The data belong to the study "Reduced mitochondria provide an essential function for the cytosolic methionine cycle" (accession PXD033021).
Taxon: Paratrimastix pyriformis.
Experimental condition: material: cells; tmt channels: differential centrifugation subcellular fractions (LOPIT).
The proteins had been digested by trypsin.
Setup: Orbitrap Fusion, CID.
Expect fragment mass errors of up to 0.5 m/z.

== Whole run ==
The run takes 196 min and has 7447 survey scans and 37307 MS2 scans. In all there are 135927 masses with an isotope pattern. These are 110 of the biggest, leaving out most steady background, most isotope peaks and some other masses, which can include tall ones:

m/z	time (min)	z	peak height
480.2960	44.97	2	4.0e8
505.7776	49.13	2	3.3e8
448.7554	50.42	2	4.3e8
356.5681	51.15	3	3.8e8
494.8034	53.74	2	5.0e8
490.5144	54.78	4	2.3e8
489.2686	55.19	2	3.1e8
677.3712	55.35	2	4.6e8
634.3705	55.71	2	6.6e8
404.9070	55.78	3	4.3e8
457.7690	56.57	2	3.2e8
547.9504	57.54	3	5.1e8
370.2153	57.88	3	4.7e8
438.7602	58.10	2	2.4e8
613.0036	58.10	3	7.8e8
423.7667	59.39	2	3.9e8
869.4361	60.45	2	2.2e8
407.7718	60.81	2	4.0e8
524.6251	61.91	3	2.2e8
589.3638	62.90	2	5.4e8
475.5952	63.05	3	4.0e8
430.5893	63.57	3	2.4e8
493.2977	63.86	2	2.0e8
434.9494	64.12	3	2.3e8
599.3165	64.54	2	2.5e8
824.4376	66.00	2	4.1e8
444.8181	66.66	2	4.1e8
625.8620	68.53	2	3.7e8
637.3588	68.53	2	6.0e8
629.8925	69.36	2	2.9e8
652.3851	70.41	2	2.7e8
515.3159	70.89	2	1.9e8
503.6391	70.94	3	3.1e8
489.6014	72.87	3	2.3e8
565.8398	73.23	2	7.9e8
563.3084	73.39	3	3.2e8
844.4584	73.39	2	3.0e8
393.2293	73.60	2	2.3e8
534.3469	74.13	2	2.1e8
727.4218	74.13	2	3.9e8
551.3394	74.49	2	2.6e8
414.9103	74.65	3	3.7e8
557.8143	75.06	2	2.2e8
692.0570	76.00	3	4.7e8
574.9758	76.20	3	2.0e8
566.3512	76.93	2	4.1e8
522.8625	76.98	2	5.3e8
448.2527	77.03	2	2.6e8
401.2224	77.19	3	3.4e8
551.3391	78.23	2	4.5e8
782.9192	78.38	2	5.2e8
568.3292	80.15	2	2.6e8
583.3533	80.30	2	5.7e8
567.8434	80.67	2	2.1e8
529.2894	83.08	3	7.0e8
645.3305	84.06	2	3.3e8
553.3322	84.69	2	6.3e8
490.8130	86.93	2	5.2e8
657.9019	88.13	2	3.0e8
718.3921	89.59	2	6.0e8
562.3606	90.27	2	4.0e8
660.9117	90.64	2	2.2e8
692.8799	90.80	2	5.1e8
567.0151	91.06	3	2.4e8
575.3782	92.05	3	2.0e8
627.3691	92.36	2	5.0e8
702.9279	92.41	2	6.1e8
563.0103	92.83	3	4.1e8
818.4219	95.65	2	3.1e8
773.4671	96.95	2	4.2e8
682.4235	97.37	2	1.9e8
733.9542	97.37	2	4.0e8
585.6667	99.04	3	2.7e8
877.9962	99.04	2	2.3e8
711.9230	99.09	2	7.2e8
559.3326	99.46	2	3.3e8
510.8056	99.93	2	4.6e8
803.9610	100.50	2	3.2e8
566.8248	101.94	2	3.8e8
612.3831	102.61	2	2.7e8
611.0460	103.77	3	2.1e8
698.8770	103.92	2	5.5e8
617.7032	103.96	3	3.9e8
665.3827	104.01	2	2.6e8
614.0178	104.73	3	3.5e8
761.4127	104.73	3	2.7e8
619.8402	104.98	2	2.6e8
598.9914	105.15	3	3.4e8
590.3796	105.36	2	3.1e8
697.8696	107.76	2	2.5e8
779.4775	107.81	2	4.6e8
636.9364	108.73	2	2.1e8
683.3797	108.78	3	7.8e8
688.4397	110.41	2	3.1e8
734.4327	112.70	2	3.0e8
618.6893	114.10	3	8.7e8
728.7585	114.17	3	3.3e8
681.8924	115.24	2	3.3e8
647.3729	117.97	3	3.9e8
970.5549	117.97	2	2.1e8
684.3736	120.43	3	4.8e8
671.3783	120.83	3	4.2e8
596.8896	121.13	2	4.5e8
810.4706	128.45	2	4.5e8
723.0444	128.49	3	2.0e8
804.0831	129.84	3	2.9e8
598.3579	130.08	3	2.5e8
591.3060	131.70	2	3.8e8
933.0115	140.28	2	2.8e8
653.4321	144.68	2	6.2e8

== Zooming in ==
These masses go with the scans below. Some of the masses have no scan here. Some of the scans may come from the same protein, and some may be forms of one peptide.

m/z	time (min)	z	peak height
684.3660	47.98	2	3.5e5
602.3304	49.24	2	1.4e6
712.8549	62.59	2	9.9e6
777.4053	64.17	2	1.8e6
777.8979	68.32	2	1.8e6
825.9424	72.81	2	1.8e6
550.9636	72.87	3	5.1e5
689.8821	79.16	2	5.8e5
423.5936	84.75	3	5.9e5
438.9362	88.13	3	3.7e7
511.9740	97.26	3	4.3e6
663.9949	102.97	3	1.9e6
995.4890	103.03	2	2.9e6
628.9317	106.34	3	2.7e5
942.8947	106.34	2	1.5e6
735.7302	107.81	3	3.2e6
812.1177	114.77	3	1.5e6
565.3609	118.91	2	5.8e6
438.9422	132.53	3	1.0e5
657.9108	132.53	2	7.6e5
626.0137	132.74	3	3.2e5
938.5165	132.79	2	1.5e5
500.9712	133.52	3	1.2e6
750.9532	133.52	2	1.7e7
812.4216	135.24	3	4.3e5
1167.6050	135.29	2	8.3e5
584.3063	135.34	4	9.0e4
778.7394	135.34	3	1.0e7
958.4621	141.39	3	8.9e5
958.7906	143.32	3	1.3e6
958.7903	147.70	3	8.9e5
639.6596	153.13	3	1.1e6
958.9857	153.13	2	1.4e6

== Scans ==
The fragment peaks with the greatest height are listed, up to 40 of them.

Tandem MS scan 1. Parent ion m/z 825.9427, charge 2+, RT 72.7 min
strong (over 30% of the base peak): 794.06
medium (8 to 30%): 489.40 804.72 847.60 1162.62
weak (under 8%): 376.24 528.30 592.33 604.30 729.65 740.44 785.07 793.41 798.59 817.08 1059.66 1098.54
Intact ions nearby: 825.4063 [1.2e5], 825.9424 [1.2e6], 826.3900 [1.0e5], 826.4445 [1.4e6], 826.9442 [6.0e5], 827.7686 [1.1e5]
Fragment assignments: 376.24: y1 +K(tmt), 489.40: y2 +L, 847.60: y6, 1059.66: y8 +PD, 592.33: b3 +(tmt)-TM(ox)N, 1162.62: b9, 817.08: p-H2O 2+
Potential peptides: {"(tmt)-TM(ox)NPDGSVDLK(tmt)": 0.99}
Protein: Oxysterol-binding protein-related protein 8 (PAPYR_5827, A0ABQ8UJ28)

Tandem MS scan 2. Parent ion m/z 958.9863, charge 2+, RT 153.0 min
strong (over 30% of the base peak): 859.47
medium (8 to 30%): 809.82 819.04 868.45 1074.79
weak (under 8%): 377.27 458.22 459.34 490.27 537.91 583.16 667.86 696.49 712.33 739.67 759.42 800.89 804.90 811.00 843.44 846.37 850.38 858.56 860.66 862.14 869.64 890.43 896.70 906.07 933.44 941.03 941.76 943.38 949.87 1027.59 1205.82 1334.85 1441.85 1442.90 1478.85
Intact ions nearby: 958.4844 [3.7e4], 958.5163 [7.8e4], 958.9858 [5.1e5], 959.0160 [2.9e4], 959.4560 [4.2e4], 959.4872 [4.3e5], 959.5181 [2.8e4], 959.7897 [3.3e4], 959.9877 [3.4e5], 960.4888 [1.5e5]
Fragment assignments: 712.33: y7, 843.44: y8 +M, 890.43: b7, 1074.79: b9 +AL, 1205.82: b10 +M, 1334.85: b11 +E, 1478.85: b13 +GS
Potential peptides: {"(tmt)-FLGNSAAALMEGSGTVY": 0.99}
Protein: Oxysterol-binding protein-related protein 8 (PAPYR_5827, A0ABQ8UJ28)

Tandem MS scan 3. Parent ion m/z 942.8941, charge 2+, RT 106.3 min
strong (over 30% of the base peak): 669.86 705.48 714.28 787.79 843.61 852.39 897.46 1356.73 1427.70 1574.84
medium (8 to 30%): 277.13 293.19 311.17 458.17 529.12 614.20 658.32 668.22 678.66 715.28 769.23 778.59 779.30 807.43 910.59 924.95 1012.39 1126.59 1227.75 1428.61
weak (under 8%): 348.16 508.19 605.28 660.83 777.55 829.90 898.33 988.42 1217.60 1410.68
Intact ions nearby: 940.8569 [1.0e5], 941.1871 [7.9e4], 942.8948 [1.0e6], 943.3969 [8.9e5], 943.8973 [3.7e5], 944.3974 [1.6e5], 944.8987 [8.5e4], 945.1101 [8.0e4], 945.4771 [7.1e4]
Fragment assignments: 311.17: y2 +EY, 458.17: y3 +F, 529.12: y4 +A, 658.32: y5 +E, 988.42: y8 +DNT, 1217.60: y10 +TQ, 508.19: b2 +(tmt)-DY, 668.22: b3 +C(cam), 769.23: b4 +T, 897.46: b5 +Q, 1012.39: b6 +D, 1126.59: b7 +N, 1227.75: b8 +T, 1356.73: b9 +E, 1427.70: b10 +A, 1574.84: b11 +F, 293.19: y2-H2O, 1410.68: b10-NH3, 898.33: b5 isotope, 1428.61: b10 isotope
Potential peptides: {"(tmt)-DYC(cam)TQDNTEAFEY": 0.99}
Protein: 40S ribosomal protein S12 (PAPYR_5805, A0ABQ8UL29)

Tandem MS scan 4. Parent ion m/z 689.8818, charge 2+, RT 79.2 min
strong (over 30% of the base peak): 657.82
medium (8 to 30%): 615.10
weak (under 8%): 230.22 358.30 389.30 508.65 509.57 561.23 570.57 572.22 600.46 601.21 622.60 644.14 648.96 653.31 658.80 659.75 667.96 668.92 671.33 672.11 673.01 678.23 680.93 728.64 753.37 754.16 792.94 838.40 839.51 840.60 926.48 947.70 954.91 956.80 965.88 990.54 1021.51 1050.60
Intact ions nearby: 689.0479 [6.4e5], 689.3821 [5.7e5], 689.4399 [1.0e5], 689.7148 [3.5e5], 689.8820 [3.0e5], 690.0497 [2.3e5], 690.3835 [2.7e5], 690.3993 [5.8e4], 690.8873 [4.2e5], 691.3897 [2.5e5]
Fragment assignments: 389.30: y3 +LTR, 671.33: b4, 990.54: b7 +GM(ox)D, 680.93: p-H2O 2+
Potential peptides: {"(tmt)-QLTVGM(ox)DLTR": 0.90}
Protein: Oxysterol-binding protein-related protein 8 (PAPYR_5827, A0ABQ8UJ28)

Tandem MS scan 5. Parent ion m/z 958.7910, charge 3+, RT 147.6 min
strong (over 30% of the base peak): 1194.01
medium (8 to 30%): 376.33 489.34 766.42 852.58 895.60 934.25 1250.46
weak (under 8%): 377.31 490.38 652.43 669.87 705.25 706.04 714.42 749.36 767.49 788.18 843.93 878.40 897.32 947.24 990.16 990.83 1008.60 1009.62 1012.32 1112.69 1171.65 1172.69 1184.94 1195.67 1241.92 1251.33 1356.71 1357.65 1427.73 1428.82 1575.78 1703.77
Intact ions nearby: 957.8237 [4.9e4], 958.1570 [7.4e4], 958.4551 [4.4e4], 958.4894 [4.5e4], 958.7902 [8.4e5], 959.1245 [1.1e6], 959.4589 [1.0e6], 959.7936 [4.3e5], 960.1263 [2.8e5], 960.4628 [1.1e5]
Compared with scan 3, the neutral mass is about 989.58 Da heavier. Recurring here: that scan's b5, b6, b9 and b10.
Fragment assignments: 376.33: y1 +K(tmt), 489.34: y2 +I, 652.43: y3 +Y, 895.60: y5 +QN(deam), 1008.60: y6 +L, 1171.65: y7 +Y, 897.32: b5, 1012.32: b6 +D, 1356.71: b9 +NTE, 1427.73: b10 +A, 714.42: b10 2+, 788.18: b11 2+ +F, 1703.77: b12 +E, 852.58: b12 2+, 934.25: b13 2+ +Y, 1250.46: b18 2+, 669.87: b9-H2O 2+, 705.25: b10-H2O 2+, 377.31: y1 isotope, 1009.62: y6 isotope, 1172.69: y7 isotope, 1357.65: b9 isotope, 1428.82: b10 isotope
Potential peptides: {"(tmt)-DYC(cam)TQDNTEAFEYLQN(deam)YIK(tmt)": 0.55, "(tmt)-DYC(cam)TQDNTEAFEYLQ(deam)NYIK(tmt)": 0.45}
Protein: 40S ribosomal protein S12 (PAPYR_5805, A0ABQ8UL29)

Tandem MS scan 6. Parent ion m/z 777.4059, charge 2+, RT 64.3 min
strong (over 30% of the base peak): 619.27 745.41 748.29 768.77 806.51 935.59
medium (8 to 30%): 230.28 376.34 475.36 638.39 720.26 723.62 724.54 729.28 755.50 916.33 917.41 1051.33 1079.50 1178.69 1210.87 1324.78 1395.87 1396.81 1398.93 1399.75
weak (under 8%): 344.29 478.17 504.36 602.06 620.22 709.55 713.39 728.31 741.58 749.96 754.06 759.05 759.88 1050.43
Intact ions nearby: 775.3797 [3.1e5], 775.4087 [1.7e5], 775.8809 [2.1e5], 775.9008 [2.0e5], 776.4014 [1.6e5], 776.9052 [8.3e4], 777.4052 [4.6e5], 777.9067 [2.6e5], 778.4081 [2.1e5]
Fragment assignments: 376.34: y1 +K(tmt), 475.36: y2 +V, 638.39: y3 +Y, 709.55: y4 +A, 806.51: y5 +P, 935.59: y6 +E, 344.29: b1 +(tmt)-N, 504.36: b2 +C(cam), 619.27: b3 +D, 748.29: b4 +E, 916.33: b6 +PA, 1079.50: b7 +Y, 1178.69: b8 +V, 720.26: a4, 768.77: p-H2O 2+, 620.22: b3 isotope
Potential peptides: {"(tmt)-NC(cam)DEPAYVK(tmt)": 0.99}
Protein: 40S ribosomal protein S12 (PAPYR_5805, A0ABQ8UL29)

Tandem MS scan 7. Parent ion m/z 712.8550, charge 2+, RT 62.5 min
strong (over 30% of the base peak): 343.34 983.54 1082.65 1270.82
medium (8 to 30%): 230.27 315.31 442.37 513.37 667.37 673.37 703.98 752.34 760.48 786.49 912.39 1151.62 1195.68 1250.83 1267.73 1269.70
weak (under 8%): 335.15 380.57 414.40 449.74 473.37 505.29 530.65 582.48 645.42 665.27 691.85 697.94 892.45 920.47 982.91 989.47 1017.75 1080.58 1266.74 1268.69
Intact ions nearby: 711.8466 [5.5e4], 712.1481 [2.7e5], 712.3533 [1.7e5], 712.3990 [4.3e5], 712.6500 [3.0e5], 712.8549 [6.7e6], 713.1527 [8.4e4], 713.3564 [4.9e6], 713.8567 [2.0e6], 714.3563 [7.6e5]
Fragment assignments: 505.29: y4, 665.27: y5 +C(cam), 752.34: y6 +S, 912.39: y7 +C(cam), 983.54: y8 +A, 1082.65: y9 +V, 343.34: b1 +(tmt)-I, 442.37: b2 +V, 513.37: b3 +A, 673.37: b4 +C(cam), 760.48: b5 +S, 920.47: b6 +C(cam), 1080.58: b7 +C(cam), 1151.62: b8 +A, 1250.83: b9 +V, 315.31: a1, 414.40: a2, 645.42: a4, 892.45: a6, 703.98: p-H2O 2+
Potential peptides: {"(tmt)-IVAC(cam)SC(cam)C(cam)AVR": 0.99}
Protein: 40S ribosomal protein S12 (PAPYR_5805, A0ABQ8UL29)

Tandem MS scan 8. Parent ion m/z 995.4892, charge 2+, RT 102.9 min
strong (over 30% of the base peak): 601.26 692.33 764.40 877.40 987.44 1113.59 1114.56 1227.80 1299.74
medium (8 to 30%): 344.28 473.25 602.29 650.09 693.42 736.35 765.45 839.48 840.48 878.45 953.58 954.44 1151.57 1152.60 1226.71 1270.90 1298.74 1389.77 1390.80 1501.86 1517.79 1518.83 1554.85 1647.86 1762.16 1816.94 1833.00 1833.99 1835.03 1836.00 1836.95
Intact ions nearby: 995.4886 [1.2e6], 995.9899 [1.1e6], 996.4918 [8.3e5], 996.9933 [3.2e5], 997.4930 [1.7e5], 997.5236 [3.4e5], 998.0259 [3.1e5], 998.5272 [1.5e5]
Fragment assignments: 692.33: y6, 839.48: y7 +F, 953.58: y8 +N, 1113.59: y9 +C(cam), 1226.71: y10 +I, 1389.77: y11 +Y, 1517.79: y12 +Q, 344.28: b1 +(tmt)-N, 473.25: b2 +E, 601.26: b3 +Q, 764.40: b4 +Y, 877.40: b5 +I, 1151.57: b7 +C(cam)N, 1298.74: b8 +F, 736.35: a4, 987.44: p-NH3 2+, 602.29: b3 isotope, 693.42: y6 isotope, 765.45: b4 isotope, 840.48: y7 isotope, 878.45: b5 isotope
Potential peptides: {"(tmt)-NEQYIC(cam)NFPSAYVR": 0.99}
Protein: Oxysterol-binding protein-related protein 8 (PAPYR_5827, A0ABQ8UJ28)

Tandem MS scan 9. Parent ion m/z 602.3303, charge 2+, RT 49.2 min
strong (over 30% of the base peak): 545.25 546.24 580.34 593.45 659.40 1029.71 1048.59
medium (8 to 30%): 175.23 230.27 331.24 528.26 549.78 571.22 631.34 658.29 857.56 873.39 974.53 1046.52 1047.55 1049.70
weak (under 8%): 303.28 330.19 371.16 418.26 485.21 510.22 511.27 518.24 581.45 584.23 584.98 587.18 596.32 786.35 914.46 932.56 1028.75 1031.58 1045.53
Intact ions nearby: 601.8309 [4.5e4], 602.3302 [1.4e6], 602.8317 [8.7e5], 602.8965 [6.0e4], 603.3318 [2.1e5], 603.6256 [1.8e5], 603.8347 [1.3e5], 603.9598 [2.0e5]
Fragment assignments: 175.23: y1 +R, 545.25: y5, 658.29: y6 +L, 786.35: y7 +Q, 873.39: y8 +S, 331.24: b1 +(tmt)-T, 418.26: b2 +S, 546.24: b3 +Q, 659.40: b4 +L, 857.56: b6 +PT, 914.46: b7 +G, 1029.71: b8 +D, 303.28: a1, 518.24: a3, 631.34: a4, 528.26: b3-H2O or y5-NH3, 593.45: p-H2O 2+
Potential peptides: {"(tmt)-TSQLPTGDR": 0.99}
Protein: Phosphotransferase enzyme family protein (PAPYR_2797, A0ABQ8US84)

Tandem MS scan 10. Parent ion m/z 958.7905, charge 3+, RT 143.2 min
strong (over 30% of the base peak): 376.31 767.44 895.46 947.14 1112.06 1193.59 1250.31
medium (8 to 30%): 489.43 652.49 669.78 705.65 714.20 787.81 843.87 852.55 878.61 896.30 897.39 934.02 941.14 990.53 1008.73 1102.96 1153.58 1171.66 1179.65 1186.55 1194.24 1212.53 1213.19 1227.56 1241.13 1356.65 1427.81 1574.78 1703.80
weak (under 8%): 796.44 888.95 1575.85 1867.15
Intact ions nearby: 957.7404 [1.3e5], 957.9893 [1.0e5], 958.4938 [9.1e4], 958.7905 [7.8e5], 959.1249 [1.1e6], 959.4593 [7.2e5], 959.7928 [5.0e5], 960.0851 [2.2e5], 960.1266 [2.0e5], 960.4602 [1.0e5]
Compared with scan 3, this peptide measures about 989.58 Da heavier. Shared peaks include scan 3's b5, b8, b9, b10 and b11.
Fragment assignments: 376.31: y1 +K(tmt), 489.43: y2 +I, 652.49: y3 +Y, 767.44: y4 +N(deam), 895.46: y5 +Q, 1008.73: y6 +L, 1171.66: y7 +Y, 897.39: b5, 1227.56: b8 +DNT, 1356.65: b9 +E, 1427.81: b10 +A, 714.20: b10 2+, 1574.78: b11 +F, 787.81: b11 2+, 1703.80: b12 +E, 852.55: b12 2+, 934.02: b13 2+ +Y, 990.53: b14 2+ +L, 1112.06: b16 2+ +QN(deam), 1193.59: b17 2+ +Y, 1250.31: b18 2+ +I, 878.61: y5-NH3, 1153.58: y7-H2O, 669.78: b9-H2O 2+, 705.65: b10-H2O 2+, 1102.96: b16-H2O 2+, 1241.13: b18-H2O 2+, 896.30: y5 isotope, 1575.85: b11 isotope
Potential peptides: {"(tmt)-DYC(cam)TQDNTEAFEYLQN(deam)YIK(tmt)": 0.95}
Protein: 40S ribosomal protein S12 (PAPYR_5805, A0ABQ8UL29)

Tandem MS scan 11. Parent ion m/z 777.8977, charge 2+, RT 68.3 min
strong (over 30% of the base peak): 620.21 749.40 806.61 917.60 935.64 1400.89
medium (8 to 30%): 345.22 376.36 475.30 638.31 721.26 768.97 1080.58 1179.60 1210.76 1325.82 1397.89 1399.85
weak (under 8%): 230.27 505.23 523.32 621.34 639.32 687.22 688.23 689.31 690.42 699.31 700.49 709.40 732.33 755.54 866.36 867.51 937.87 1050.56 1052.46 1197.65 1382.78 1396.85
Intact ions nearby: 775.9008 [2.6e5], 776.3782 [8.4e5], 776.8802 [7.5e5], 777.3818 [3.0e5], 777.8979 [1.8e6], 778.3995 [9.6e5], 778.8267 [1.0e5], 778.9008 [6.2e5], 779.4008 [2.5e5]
Relative to scan 6, the neutral mass is about 0.98 Da heavier. Recurring here: scan 6's y1, y2, y3, y4, y5 and y6.
Fragment assignments: 376.36: y1 +K(tmt), 475.30: y2 +V, 638.31: y3 +Y, 709.40: y4 +A, 806.61: y5 +P, 935.64: y6 +E, 1050.56: y7 +D, 1210.76: y8 +C(cam), 345.22: b1 +(tmt)-N(deam), 505.23: b2 +C(cam), 620.21: b3 +D, 749.40: b4 +E, 917.60: b6 +PA, 1080.58: b7 +Y, 1179.60: b8 +V, 732.33: b4-NH3, 721.26: a4, 1052.46: a7, 768.97: p-H2O 2+, 621.34: b3 isotope, 639.32: y3 isotope
Potential peptides: {"(tmt)-N(deam)C(cam)DEPAYVK(tmt)": 0.99}
Protein: 40S ribosomal protein S12 (PAPYR_5805, A0ABQ8UL29)

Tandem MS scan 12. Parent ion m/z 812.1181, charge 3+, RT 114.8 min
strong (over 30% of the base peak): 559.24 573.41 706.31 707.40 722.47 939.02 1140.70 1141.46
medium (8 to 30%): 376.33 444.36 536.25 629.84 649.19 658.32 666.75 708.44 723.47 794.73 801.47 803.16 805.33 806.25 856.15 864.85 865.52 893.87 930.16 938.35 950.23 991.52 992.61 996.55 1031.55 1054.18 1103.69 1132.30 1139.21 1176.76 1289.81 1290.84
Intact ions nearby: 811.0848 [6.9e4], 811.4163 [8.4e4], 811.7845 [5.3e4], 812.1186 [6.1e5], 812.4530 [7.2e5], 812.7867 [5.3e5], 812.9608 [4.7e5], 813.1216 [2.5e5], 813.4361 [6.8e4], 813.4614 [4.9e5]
Fragment assignments: 376.33: y1 +K(tmt), 536.25: y2 +C(cam), 706.31: y4 +GL, 805.33: y5 +V, 991.52: y6 +W, 1176.76: y8 +GQ, 1289.81: y9 +L, 939.02: y12 2+ +NK(tmt)D, 444.36: b2 +(tmt)-VD, 559.24: b3 +D, 573.41: b6 2+ +NK(tmt)D, 629.84: b7 2+ +L, 658.32: b8 2+ +G, 722.47: b9 2+ +Q, 864.85: b11 2+ +WV, 893.87: b12 2+ +G, 950.23: b13 2+ +L, 856.15: b11-H2O 2+, 649.19: y3 or b8-H2O 2+, 707.40: y4 isotope, 1290.84: y9 isotope
Potential peptides: {"(tmt)-VDDNK(tmt)DLGQWVGLC(cam)K(tmt)": 0.99}
Protein: 40S ribosomal protein S12 (PAPYR_5805, A0ABQ8UL29)

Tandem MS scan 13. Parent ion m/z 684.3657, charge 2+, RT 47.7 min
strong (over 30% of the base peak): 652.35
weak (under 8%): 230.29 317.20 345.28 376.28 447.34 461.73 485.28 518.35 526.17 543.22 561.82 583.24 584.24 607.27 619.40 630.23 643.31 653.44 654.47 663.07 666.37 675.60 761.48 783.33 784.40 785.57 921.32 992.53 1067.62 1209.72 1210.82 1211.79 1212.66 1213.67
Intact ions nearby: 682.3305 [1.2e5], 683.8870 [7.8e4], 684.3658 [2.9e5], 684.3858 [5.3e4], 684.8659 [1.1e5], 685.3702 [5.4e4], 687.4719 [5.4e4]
Fragment assignments: 761.48: y6, 607.27: b3 +(tmt)-DM(ox)D, 675.60: p-H2O 2+
Potential peptides: {"(tmt)-DM(ox)DAATAAK(tmt)": 0.90}
Protein: Oxysterol-binding protein-related protein 8 (PAPYR_5827, A0ABQ8UJ28)

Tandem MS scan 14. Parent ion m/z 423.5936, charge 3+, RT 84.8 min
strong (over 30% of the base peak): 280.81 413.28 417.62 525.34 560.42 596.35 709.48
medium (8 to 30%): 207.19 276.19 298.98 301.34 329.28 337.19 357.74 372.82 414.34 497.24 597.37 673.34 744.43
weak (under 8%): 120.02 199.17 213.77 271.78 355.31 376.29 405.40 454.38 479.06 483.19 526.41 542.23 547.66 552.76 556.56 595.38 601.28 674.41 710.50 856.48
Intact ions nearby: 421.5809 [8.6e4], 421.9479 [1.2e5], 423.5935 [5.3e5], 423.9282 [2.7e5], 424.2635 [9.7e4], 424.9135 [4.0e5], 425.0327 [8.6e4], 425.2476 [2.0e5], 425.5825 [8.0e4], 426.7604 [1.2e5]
Fragment assignments: 276.19: y2 +TR, 413.28: y3 +H, 207.19: y3 2+, 560.42: y4 +F, 280.81: y4 2+, 673.34: y5 +I, 337.19: y5 2+, 744.43: y6 +A, 372.82: y6 2+, 329.28: b1 +(tmt)-V, 525.34: b3 +PV, 596.35: b4 +A, 298.98: b4 2+, 709.48: b5 +I, 355.31: b5 2+, 856.48: b6 +F, 497.24: b7 2+ +H, 271.78: y4-H2O 2+, 301.34: a1, 417.62: p-H2O 3+, 120.02: F immonium, 414.34: y3 isotope, 526.41: b3 isotope, 597.37: b4 isotope, 674.41: y5 isotope, 710.50: b5 isotope
Potential peptides: {"(tmt)-VPVAIFHTR": 0.99}
Protein: Synaptobrevin (PAPYR_9083, A0ABQ8U978)

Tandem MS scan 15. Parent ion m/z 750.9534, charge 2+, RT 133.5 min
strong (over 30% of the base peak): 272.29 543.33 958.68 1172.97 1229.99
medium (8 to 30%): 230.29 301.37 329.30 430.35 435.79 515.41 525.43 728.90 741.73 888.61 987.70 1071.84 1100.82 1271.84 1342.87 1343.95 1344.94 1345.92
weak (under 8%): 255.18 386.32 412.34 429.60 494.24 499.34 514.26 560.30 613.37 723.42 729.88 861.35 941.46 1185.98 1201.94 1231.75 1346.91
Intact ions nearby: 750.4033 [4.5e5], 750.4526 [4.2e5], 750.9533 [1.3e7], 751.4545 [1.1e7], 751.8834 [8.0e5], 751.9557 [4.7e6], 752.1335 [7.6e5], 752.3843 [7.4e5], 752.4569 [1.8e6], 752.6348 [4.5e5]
Fragment assignments: 272.29: y2 +PR, 514.26: y4 +LE, 613.37: y5 +V, 958.68: y8 +PTF, 1071.84: y9 +L, 1172.97: y10 +T, 329.30: b1 +(tmt)-V, 430.35: b2 +T, 543.33: b3 +L, 741.73: b5 +PT, 888.61: b6 +F, 987.70: b7 +V, 1100.82: b8 +L, 1229.99: b9 +E, 255.18: y2-NH3, 412.34: b2-H2O, 525.43: b3-H2O, 301.37: a1, 515.41: a3, 1201.94: a9
Potential peptides: {"(tmt)-VTLPTFVLEPR": 0.99}
Protein: Oxysterol-binding protein-related protein 8 (PAPYR_5827, A0ABQ8UJ28)

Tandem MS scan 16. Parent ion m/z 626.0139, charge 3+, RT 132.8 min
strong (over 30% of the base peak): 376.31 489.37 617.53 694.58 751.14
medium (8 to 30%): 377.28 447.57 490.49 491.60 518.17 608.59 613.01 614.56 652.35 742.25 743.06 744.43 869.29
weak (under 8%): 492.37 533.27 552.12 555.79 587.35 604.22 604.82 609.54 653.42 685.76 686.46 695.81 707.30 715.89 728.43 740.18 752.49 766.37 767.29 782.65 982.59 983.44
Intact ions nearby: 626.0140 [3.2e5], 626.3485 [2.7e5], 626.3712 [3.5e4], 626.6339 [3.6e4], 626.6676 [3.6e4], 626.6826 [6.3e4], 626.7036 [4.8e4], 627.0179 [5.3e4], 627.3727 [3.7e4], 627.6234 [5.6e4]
Relative to scan 10, this peptide measures about 998.33 Da lighter. Shared peaks include that scan's y1, y2 and y3. Moved by the same mass, divided by the ion's charge: scan 10's b16 2+ to 613.01 (b8 2+ here), b17 2+ to 694.58 (b9 2+ here), b18 2+ to 751.14 (b10 2+ here).
Fragment assignments: 376.31: y1 +K(tmt), 489.37: y2 +I, 652.35: y3 +Y, 766.37: y4 +N, 447.57: y5 2+ +Q, 869.29: b5, 982.59: b6 +L, 555.79: b7 2+ +Q, 613.01: b8 2+ +N, 694.58: b9 2+ +Y, 751.14: b10 2+ +I, 377.28: y1 isotope, 490.49: y2 isotope, 653.42: y3 isotope, 767.29: y4 isotope
Potential peptides: {"(tmt)-EAFEYLQNYIK(tmt)": 0.99}
Protein: 40S ribosomal protein S12 (PAPYR_5805, A0ABQ8UL29)

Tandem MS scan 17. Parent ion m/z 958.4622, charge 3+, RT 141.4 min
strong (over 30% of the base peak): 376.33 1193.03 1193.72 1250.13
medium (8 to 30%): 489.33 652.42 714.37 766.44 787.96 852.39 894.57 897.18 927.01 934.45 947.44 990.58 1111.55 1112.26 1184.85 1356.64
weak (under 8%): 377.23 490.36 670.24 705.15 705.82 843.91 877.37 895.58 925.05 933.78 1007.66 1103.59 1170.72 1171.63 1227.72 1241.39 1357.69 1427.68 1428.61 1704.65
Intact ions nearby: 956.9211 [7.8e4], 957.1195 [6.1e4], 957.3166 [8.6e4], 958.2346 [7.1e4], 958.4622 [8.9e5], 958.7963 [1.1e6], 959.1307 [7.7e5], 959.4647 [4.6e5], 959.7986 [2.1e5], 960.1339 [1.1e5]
Relative to scan 10, the neutral mass is about 0.98 Da lighter. The peaks in common include that scan's b9, b10, b10 2+, b11 2+, b12 2+, y1, y2 and y3.
Fragment assignments: 376.33: y1 +K(tmt), 489.33: y2 +I, 652.42: y3 +Y, 766.44: y4 +N, 894.57: y5 +Q, 1007.66: y6 +L, 1170.72: y7 +Y, 1103.59: y16 2+, 1227.72: b8, 1356.64: b9 +E, 1427.68: b10 +A, 714.37: b10 2+, 787.96: b11 2+ +F, 852.39: b12 2+ +E, 1111.55: b16 2+, 1193.03: b17 2+ +Y, 925.05: b13-H2O 2+, 990.58: b14 2+ or y6-NH3, 377.23: y1 isotope, 895.58: y5 isotope, 1171.63: y7 isotope, 1357.69: b9 isotope, 1428.61: b10 isotope
Potential peptides: {"(tmt)-DYC(cam)TQDNTEAFEYLQNYIK(tmt)": 0.99}
Protein: 40S ribosomal protein S12 (PAPYR_5805, A0ABQ8UL29)

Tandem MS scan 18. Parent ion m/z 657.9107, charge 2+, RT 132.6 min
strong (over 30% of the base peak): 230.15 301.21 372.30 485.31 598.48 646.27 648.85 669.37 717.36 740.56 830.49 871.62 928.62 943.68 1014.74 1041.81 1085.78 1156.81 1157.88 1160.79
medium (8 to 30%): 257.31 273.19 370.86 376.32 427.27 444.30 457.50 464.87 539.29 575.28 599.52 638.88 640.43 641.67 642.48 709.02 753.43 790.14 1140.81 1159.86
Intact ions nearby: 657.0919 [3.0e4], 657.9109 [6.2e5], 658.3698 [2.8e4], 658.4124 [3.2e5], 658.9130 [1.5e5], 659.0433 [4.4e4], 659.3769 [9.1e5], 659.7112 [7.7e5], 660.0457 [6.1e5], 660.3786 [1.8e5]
Fragment assignments: 444.30: y4, 575.28: y5 +M, 646.27: y6 +A, 717.36: y7 +A, 830.49: y8 +L, 943.68: y9 +L, 1014.74: y10 +A, 301.21: b1 +(tmt)-A, 372.30: b2 +A, 485.31: b3 +L, 598.48: b4 +L, 669.37: b5 +A, 740.56: b6 +A, 871.62: b7 +M, 928.62: b8 +G, 1041.81: b9 +I, 1140.81: b10 +V, 257.31: y2-NH3, 427.27: y4-NH3, 273.19: a1, 457.50: a3, 648.85: p-H2O 2+, 599.52: b4 isotope
Potential peptides: {"(tmt)-AALLAAMGIVR": 0.99}
Protein: GPI-anchored wall transfer protein (PAPYR_4562, A0ABQ8UJW0)

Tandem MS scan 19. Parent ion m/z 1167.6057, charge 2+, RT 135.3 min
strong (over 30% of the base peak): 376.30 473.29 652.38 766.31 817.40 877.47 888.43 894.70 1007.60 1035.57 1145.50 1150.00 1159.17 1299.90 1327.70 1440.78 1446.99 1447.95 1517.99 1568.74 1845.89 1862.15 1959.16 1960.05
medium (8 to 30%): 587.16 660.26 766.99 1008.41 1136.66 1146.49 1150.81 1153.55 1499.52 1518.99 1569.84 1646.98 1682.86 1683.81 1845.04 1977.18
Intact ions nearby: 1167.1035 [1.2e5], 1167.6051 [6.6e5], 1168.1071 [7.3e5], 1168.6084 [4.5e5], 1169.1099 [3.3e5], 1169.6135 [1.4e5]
Against scan 16, the neutral mass is about 458.18 Da heavier. Recurring here: that scan's y1, y3 and y4. Shifted by that mass: scan 16's b5 to 1327.70 (b9 here), b6 to 1440.78 (b10 here).
Fragment assignments: 376.30: y1 +K(tmt), 652.38: y3 +YI, 766.31: y4 +N, 894.70: y5 +Q, 1007.60: y6 +L, 1299.90: y8 +EY, 1446.99: y9 +F, 1517.99: y10 +A, 1646.98: y11 +E, 1862.15: y13 +NT, 1977.18: y14 +D, 473.29: b2 +(tmt)-QD, 587.16: b3 +N, 817.40: b5 +TE, 888.43: b6 +A, 1035.57: b7 +F, 1327.70: b9 +EY, 1440.78: b10 +L, 1568.74: b11 +Q, 1682.86: b12 +N, 1845.89: b13 +Y, 1959.16: b14 +I, 1153.55: y7-NH3, 1845.04: y13-NH3, 660.26: a4, 1136.66: a8, 1008.41: y6 isotope, 1447.95: y9 isotope, 1518.99: y10 isotope, 1569.84: b11 isotope, 1683.81: b12 isotope, 1960.05: b14 isotope
Potential peptides: {"(tmt)-QDNTEAFEYLQNYIK(tmt)": 0.99}
Protein: 40S ribosomal protein S12 (PAPYR_5805, A0ABQ8UL29)

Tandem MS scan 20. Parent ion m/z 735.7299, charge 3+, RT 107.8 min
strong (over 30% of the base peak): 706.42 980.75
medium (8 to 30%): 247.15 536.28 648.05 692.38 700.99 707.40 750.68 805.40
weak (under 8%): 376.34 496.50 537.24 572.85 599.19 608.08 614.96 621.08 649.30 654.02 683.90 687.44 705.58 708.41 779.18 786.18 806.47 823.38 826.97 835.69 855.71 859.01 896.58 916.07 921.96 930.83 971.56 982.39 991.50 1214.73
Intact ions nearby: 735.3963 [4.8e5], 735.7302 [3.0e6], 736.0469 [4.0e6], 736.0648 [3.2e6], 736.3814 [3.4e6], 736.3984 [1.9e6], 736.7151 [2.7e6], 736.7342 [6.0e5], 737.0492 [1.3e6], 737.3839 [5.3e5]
Relative to scan 12, this peptide measures about 229.16 Da lighter. Shared peaks include that scan's y1, y2, y4, y5 and y6. Moved by the same mass, divided by the ion's charge: scan 12's b9 2+ to 608.08, b11 2+ to 750.68, b12 2+ to 779.18, b13 2+ to 835.69.
Fragment assignments: 376.34: y1 +K(tmt), 536.28: y2 +C(cam), 706.42: y4 +GL, 805.40: y5 +V, 991.50: y6 +W, 1214.73: b9, 608.08: b9 2+, 700.99: b10 2+ +W, 750.68: b11 2+ +V, 779.18: b12 2+ +G, 835.69: b13 2+ +L, 537.24: y2 isotope, 707.40: y4 isotope, 806.47: y5 isotope
Potential peptides: {"VDDNK(tmt)DLGQWVGLC(cam)K(tmt)": 0.99}
Protein: 40S ribosomal protein S12 (PAPYR_5805, A0ABQ8UL29)

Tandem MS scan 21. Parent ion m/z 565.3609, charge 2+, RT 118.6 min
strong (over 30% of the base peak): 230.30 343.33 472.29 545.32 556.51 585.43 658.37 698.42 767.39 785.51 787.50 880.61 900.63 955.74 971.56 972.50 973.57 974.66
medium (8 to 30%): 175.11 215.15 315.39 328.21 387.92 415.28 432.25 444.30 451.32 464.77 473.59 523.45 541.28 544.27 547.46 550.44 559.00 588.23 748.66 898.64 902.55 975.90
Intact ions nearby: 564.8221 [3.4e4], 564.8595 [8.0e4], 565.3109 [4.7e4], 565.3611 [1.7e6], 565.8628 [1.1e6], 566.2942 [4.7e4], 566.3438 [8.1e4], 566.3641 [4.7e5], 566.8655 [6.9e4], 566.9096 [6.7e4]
Fragment assignments: 175.11: y1 +R, 432.25: y4 +SLG, 545.32: y5 +L, 658.37: y6 +I, 787.50: y7 +E, 343.33: b1 +(tmt)-L, 472.29: b2 +E, 585.43: b3 +I, 698.42: b4 +L, 785.51: b5 +S, 898.64: b6 +L, 955.74: b7 +G, 215.15: y2-NH3, 328.21: y3-NH3, 415.28: y4-NH3, 880.61: b6-H2O, 315.39: a1, 444.30: a2, 556.51: p-H2O 2+
Potential peptides: {"(tmt)-LEILSLGR": 0.99}
Protein: Dynein axonemal light chain 1 (PAPYR_10547, A0ABQ8U8J6)

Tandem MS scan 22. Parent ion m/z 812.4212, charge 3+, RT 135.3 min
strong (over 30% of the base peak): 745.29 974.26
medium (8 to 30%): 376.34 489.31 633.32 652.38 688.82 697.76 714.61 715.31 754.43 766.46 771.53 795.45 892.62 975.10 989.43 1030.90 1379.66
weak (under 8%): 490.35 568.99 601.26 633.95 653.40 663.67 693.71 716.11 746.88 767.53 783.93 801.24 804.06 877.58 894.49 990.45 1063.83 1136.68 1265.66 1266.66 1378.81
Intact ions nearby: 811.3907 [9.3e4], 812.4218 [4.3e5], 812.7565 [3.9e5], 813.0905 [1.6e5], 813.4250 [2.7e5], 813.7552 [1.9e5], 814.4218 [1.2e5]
Against scan 19, this peptide measures about 101.04 Da heavier. Recurring here: scan 19's y1, y3, y4 and y5. Moved by the same mass: that scan's b6 to 989.43 (b7 here), b7 to 1136.68 (b8 here).
Fragment assignments: 376.34: y1 +K(tmt), 489.31: y2 +I, 652.38: y3 +Y, 766.46: y4 +N, 894.49: y5 +Q, 989.43: b7, 1136.68: b8 +F, 568.99: b8 2+, 1265.66: b9 +E, 633.32: b9 2+, 771.53: b11 2+ +YL, 892.62: b13 2+ +QN, 974.26: b14 2+ +Y, 1030.90: b15 2+ +I, 877.58: y5-NH3, 490.35: y2 isotope, 990.45: b7 isotope, 1266.66: b9 isotope
Potential peptides: {"(tmt)-TQDNTEAFEYLQNYIK(tmt)": 0.99}
Protein: 40S ribosomal protein S12 (PAPYR_5805, A0ABQ8UL29)

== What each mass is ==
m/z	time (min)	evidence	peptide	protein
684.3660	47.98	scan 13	(tmt)-DM(ox)DAATAAK(tmt)	Oxysterol-binding protein-related protein 8 (A0ABQ8UJ28)
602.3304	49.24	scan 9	(tmt)-TSQLPTGDR	Phosphotransferase enzyme family protein (A0ABQ8US84)
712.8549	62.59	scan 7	(tmt)-IVAC(cam)SC(cam)C(cam)AVR	40S ribosomal protein S12 (A0ABQ8UL29)
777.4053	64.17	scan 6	(tmt)-NC(cam)DEPAYVK(tmt)	40S ribosomal protein S12 (A0ABQ8UL29)
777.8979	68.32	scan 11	(tmt)-N(deam)C(cam)DEPAYVK(tmt)	40S ribosomal protein S12 (A0ABQ8UL29)
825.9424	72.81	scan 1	(tmt)-TM(ox)NPDGSVDLK(tmt)	Oxysterol-binding protein-related protein 8 (A0ABQ8UJ28)
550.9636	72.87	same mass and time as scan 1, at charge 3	(tmt)-TM(ox)NPDGSVDLK(tmt)	Oxysterol-binding protein-related protein 8 (A0ABQ8UJ28)
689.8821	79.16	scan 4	(tmt)-QLTVGM(ox)DLTR	Oxysterol-binding protein-related protein 8 (A0ABQ8UJ28)
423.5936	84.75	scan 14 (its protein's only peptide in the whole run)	(tmt)-VPVAIFHTR	Synaptobrevin (A0ABQ8U978) (rests on one peptide)
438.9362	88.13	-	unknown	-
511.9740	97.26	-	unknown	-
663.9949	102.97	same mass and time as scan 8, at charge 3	(tmt)-NEQYIC(cam)NFPSAYVR	Oxysterol-binding protein-related protein 8 (A0ABQ8UJ28)
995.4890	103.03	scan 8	(tmt)-NEQYIC(cam)NFPSAYVR	Oxysterol-binding protein-related protein 8 (A0ABQ8UJ28)
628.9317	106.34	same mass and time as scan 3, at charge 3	(tmt)-DYC(cam)TQDNTEAFEY	40S ribosomal protein S12 (A0ABQ8UL29)
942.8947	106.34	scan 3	(tmt)-DYC(cam)TQDNTEAFEY	40S ribosomal protein S12 (A0ABQ8UL29)
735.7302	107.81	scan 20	VDDNK(tmt)DLGQWVGLC(cam)K(tmt)	40S ribosomal protein S12 (A0ABQ8UL29)
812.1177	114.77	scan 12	(tmt)-VDDNK(tmt)DLGQWVGLC(cam)K(tmt)	40S ribosomal protein S12 (A0ABQ8UL29)
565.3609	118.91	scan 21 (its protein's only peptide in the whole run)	(tmt)-LEILSLGR	Dynein axonemal light chain 1 (A0ABQ8U8J6) (rests on one peptide)
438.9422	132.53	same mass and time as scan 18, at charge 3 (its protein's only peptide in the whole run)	(tmt)-AALLAAMGIVR	GPI-anchored wall transfer protein (A0ABQ8UJW0) (rests on one peptide)
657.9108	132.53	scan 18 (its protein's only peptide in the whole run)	(tmt)-AALLAAMGIVR	GPI-anchored wall transfer protein (A0ABQ8UJW0) (rests on one peptide)
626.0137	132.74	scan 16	(tmt)-EAFEYLQNYIK(tmt)	40S ribosomal protein S12 (A0ABQ8UL29)
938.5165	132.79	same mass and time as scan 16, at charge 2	(tmt)-EAFEYLQNYIK(tmt)	40S ribosomal protein S12 (A0ABQ8UL29)
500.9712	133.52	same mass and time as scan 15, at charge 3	(tmt)-VTLPTFVLEPR	Oxysterol-binding protein-related protein 8 (A0ABQ8UJ28)
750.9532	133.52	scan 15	(tmt)-VTLPTFVLEPR	Oxysterol-binding protein-related protein 8 (A0ABQ8UJ28)
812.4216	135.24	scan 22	(tmt)-TQDNTEAFEYLQNYIK(tmt)	40S ribosomal protein S12 (A0ABQ8UL29)
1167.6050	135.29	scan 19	(tmt)-QDNTEAFEYLQNYIK(tmt)	40S ribosomal protein S12 (A0ABQ8UL29)
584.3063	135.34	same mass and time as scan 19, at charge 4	(tmt)-QDNTEAFEYLQNYIK(tmt)	40S ribosomal protein S12 (A0ABQ8UL29)
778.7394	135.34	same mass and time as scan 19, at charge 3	(tmt)-QDNTEAFEYLQNYIK(tmt)	40S ribosomal protein S12 (A0ABQ8UL29)
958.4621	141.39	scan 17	(tmt)-DYC(cam)TQDNTEAFEYLQNYIK(tmt)	40S ribosomal protein S12 (A0ABQ8UL29)
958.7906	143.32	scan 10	(tmt)-DYC(cam)TQDNTEAFEYLQN(deam)YIK(tmt)	40S ribosomal protein S12 (A0ABQ8UL29)
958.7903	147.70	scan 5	(tmt)-DYC(cam)TQDNTEAFEYLQN(deam)YIK(tmt) (site uncertain)	40S ribosomal protein S12 (A0ABQ8UL29)
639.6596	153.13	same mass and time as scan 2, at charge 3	(tmt)-FLGNSAAALMEGSGTVY	Oxysterol-binding protein-related protein 8 (A0ABQ8UJ28)
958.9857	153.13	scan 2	(tmt)-FLGNSAAALMEGSGTVY	Oxysterol-binding protein-related protein 8 (A0ABQ8UJ28)

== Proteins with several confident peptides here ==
- Scans 1, 2, 4, 8, 13 and 15: 6 peptides of Oxysterol-binding protein-related protein 8 (PAPYR_5827, A0ABQ8UJ28). These scans cover residues 76-96, 210-226, 231-244, 324-334 and 405-413 of its 513 residues.
- Scans 3, 5, 6, 7, 10, 11, 12, 16, 17, 19, 20 and 22: 8 peptides of 40S ribosomal protein S12 (PAPYR_5805, A0ABQ8UL29). These scans cover residues 312-320, 336-350 and 360-388 of its 393 residues.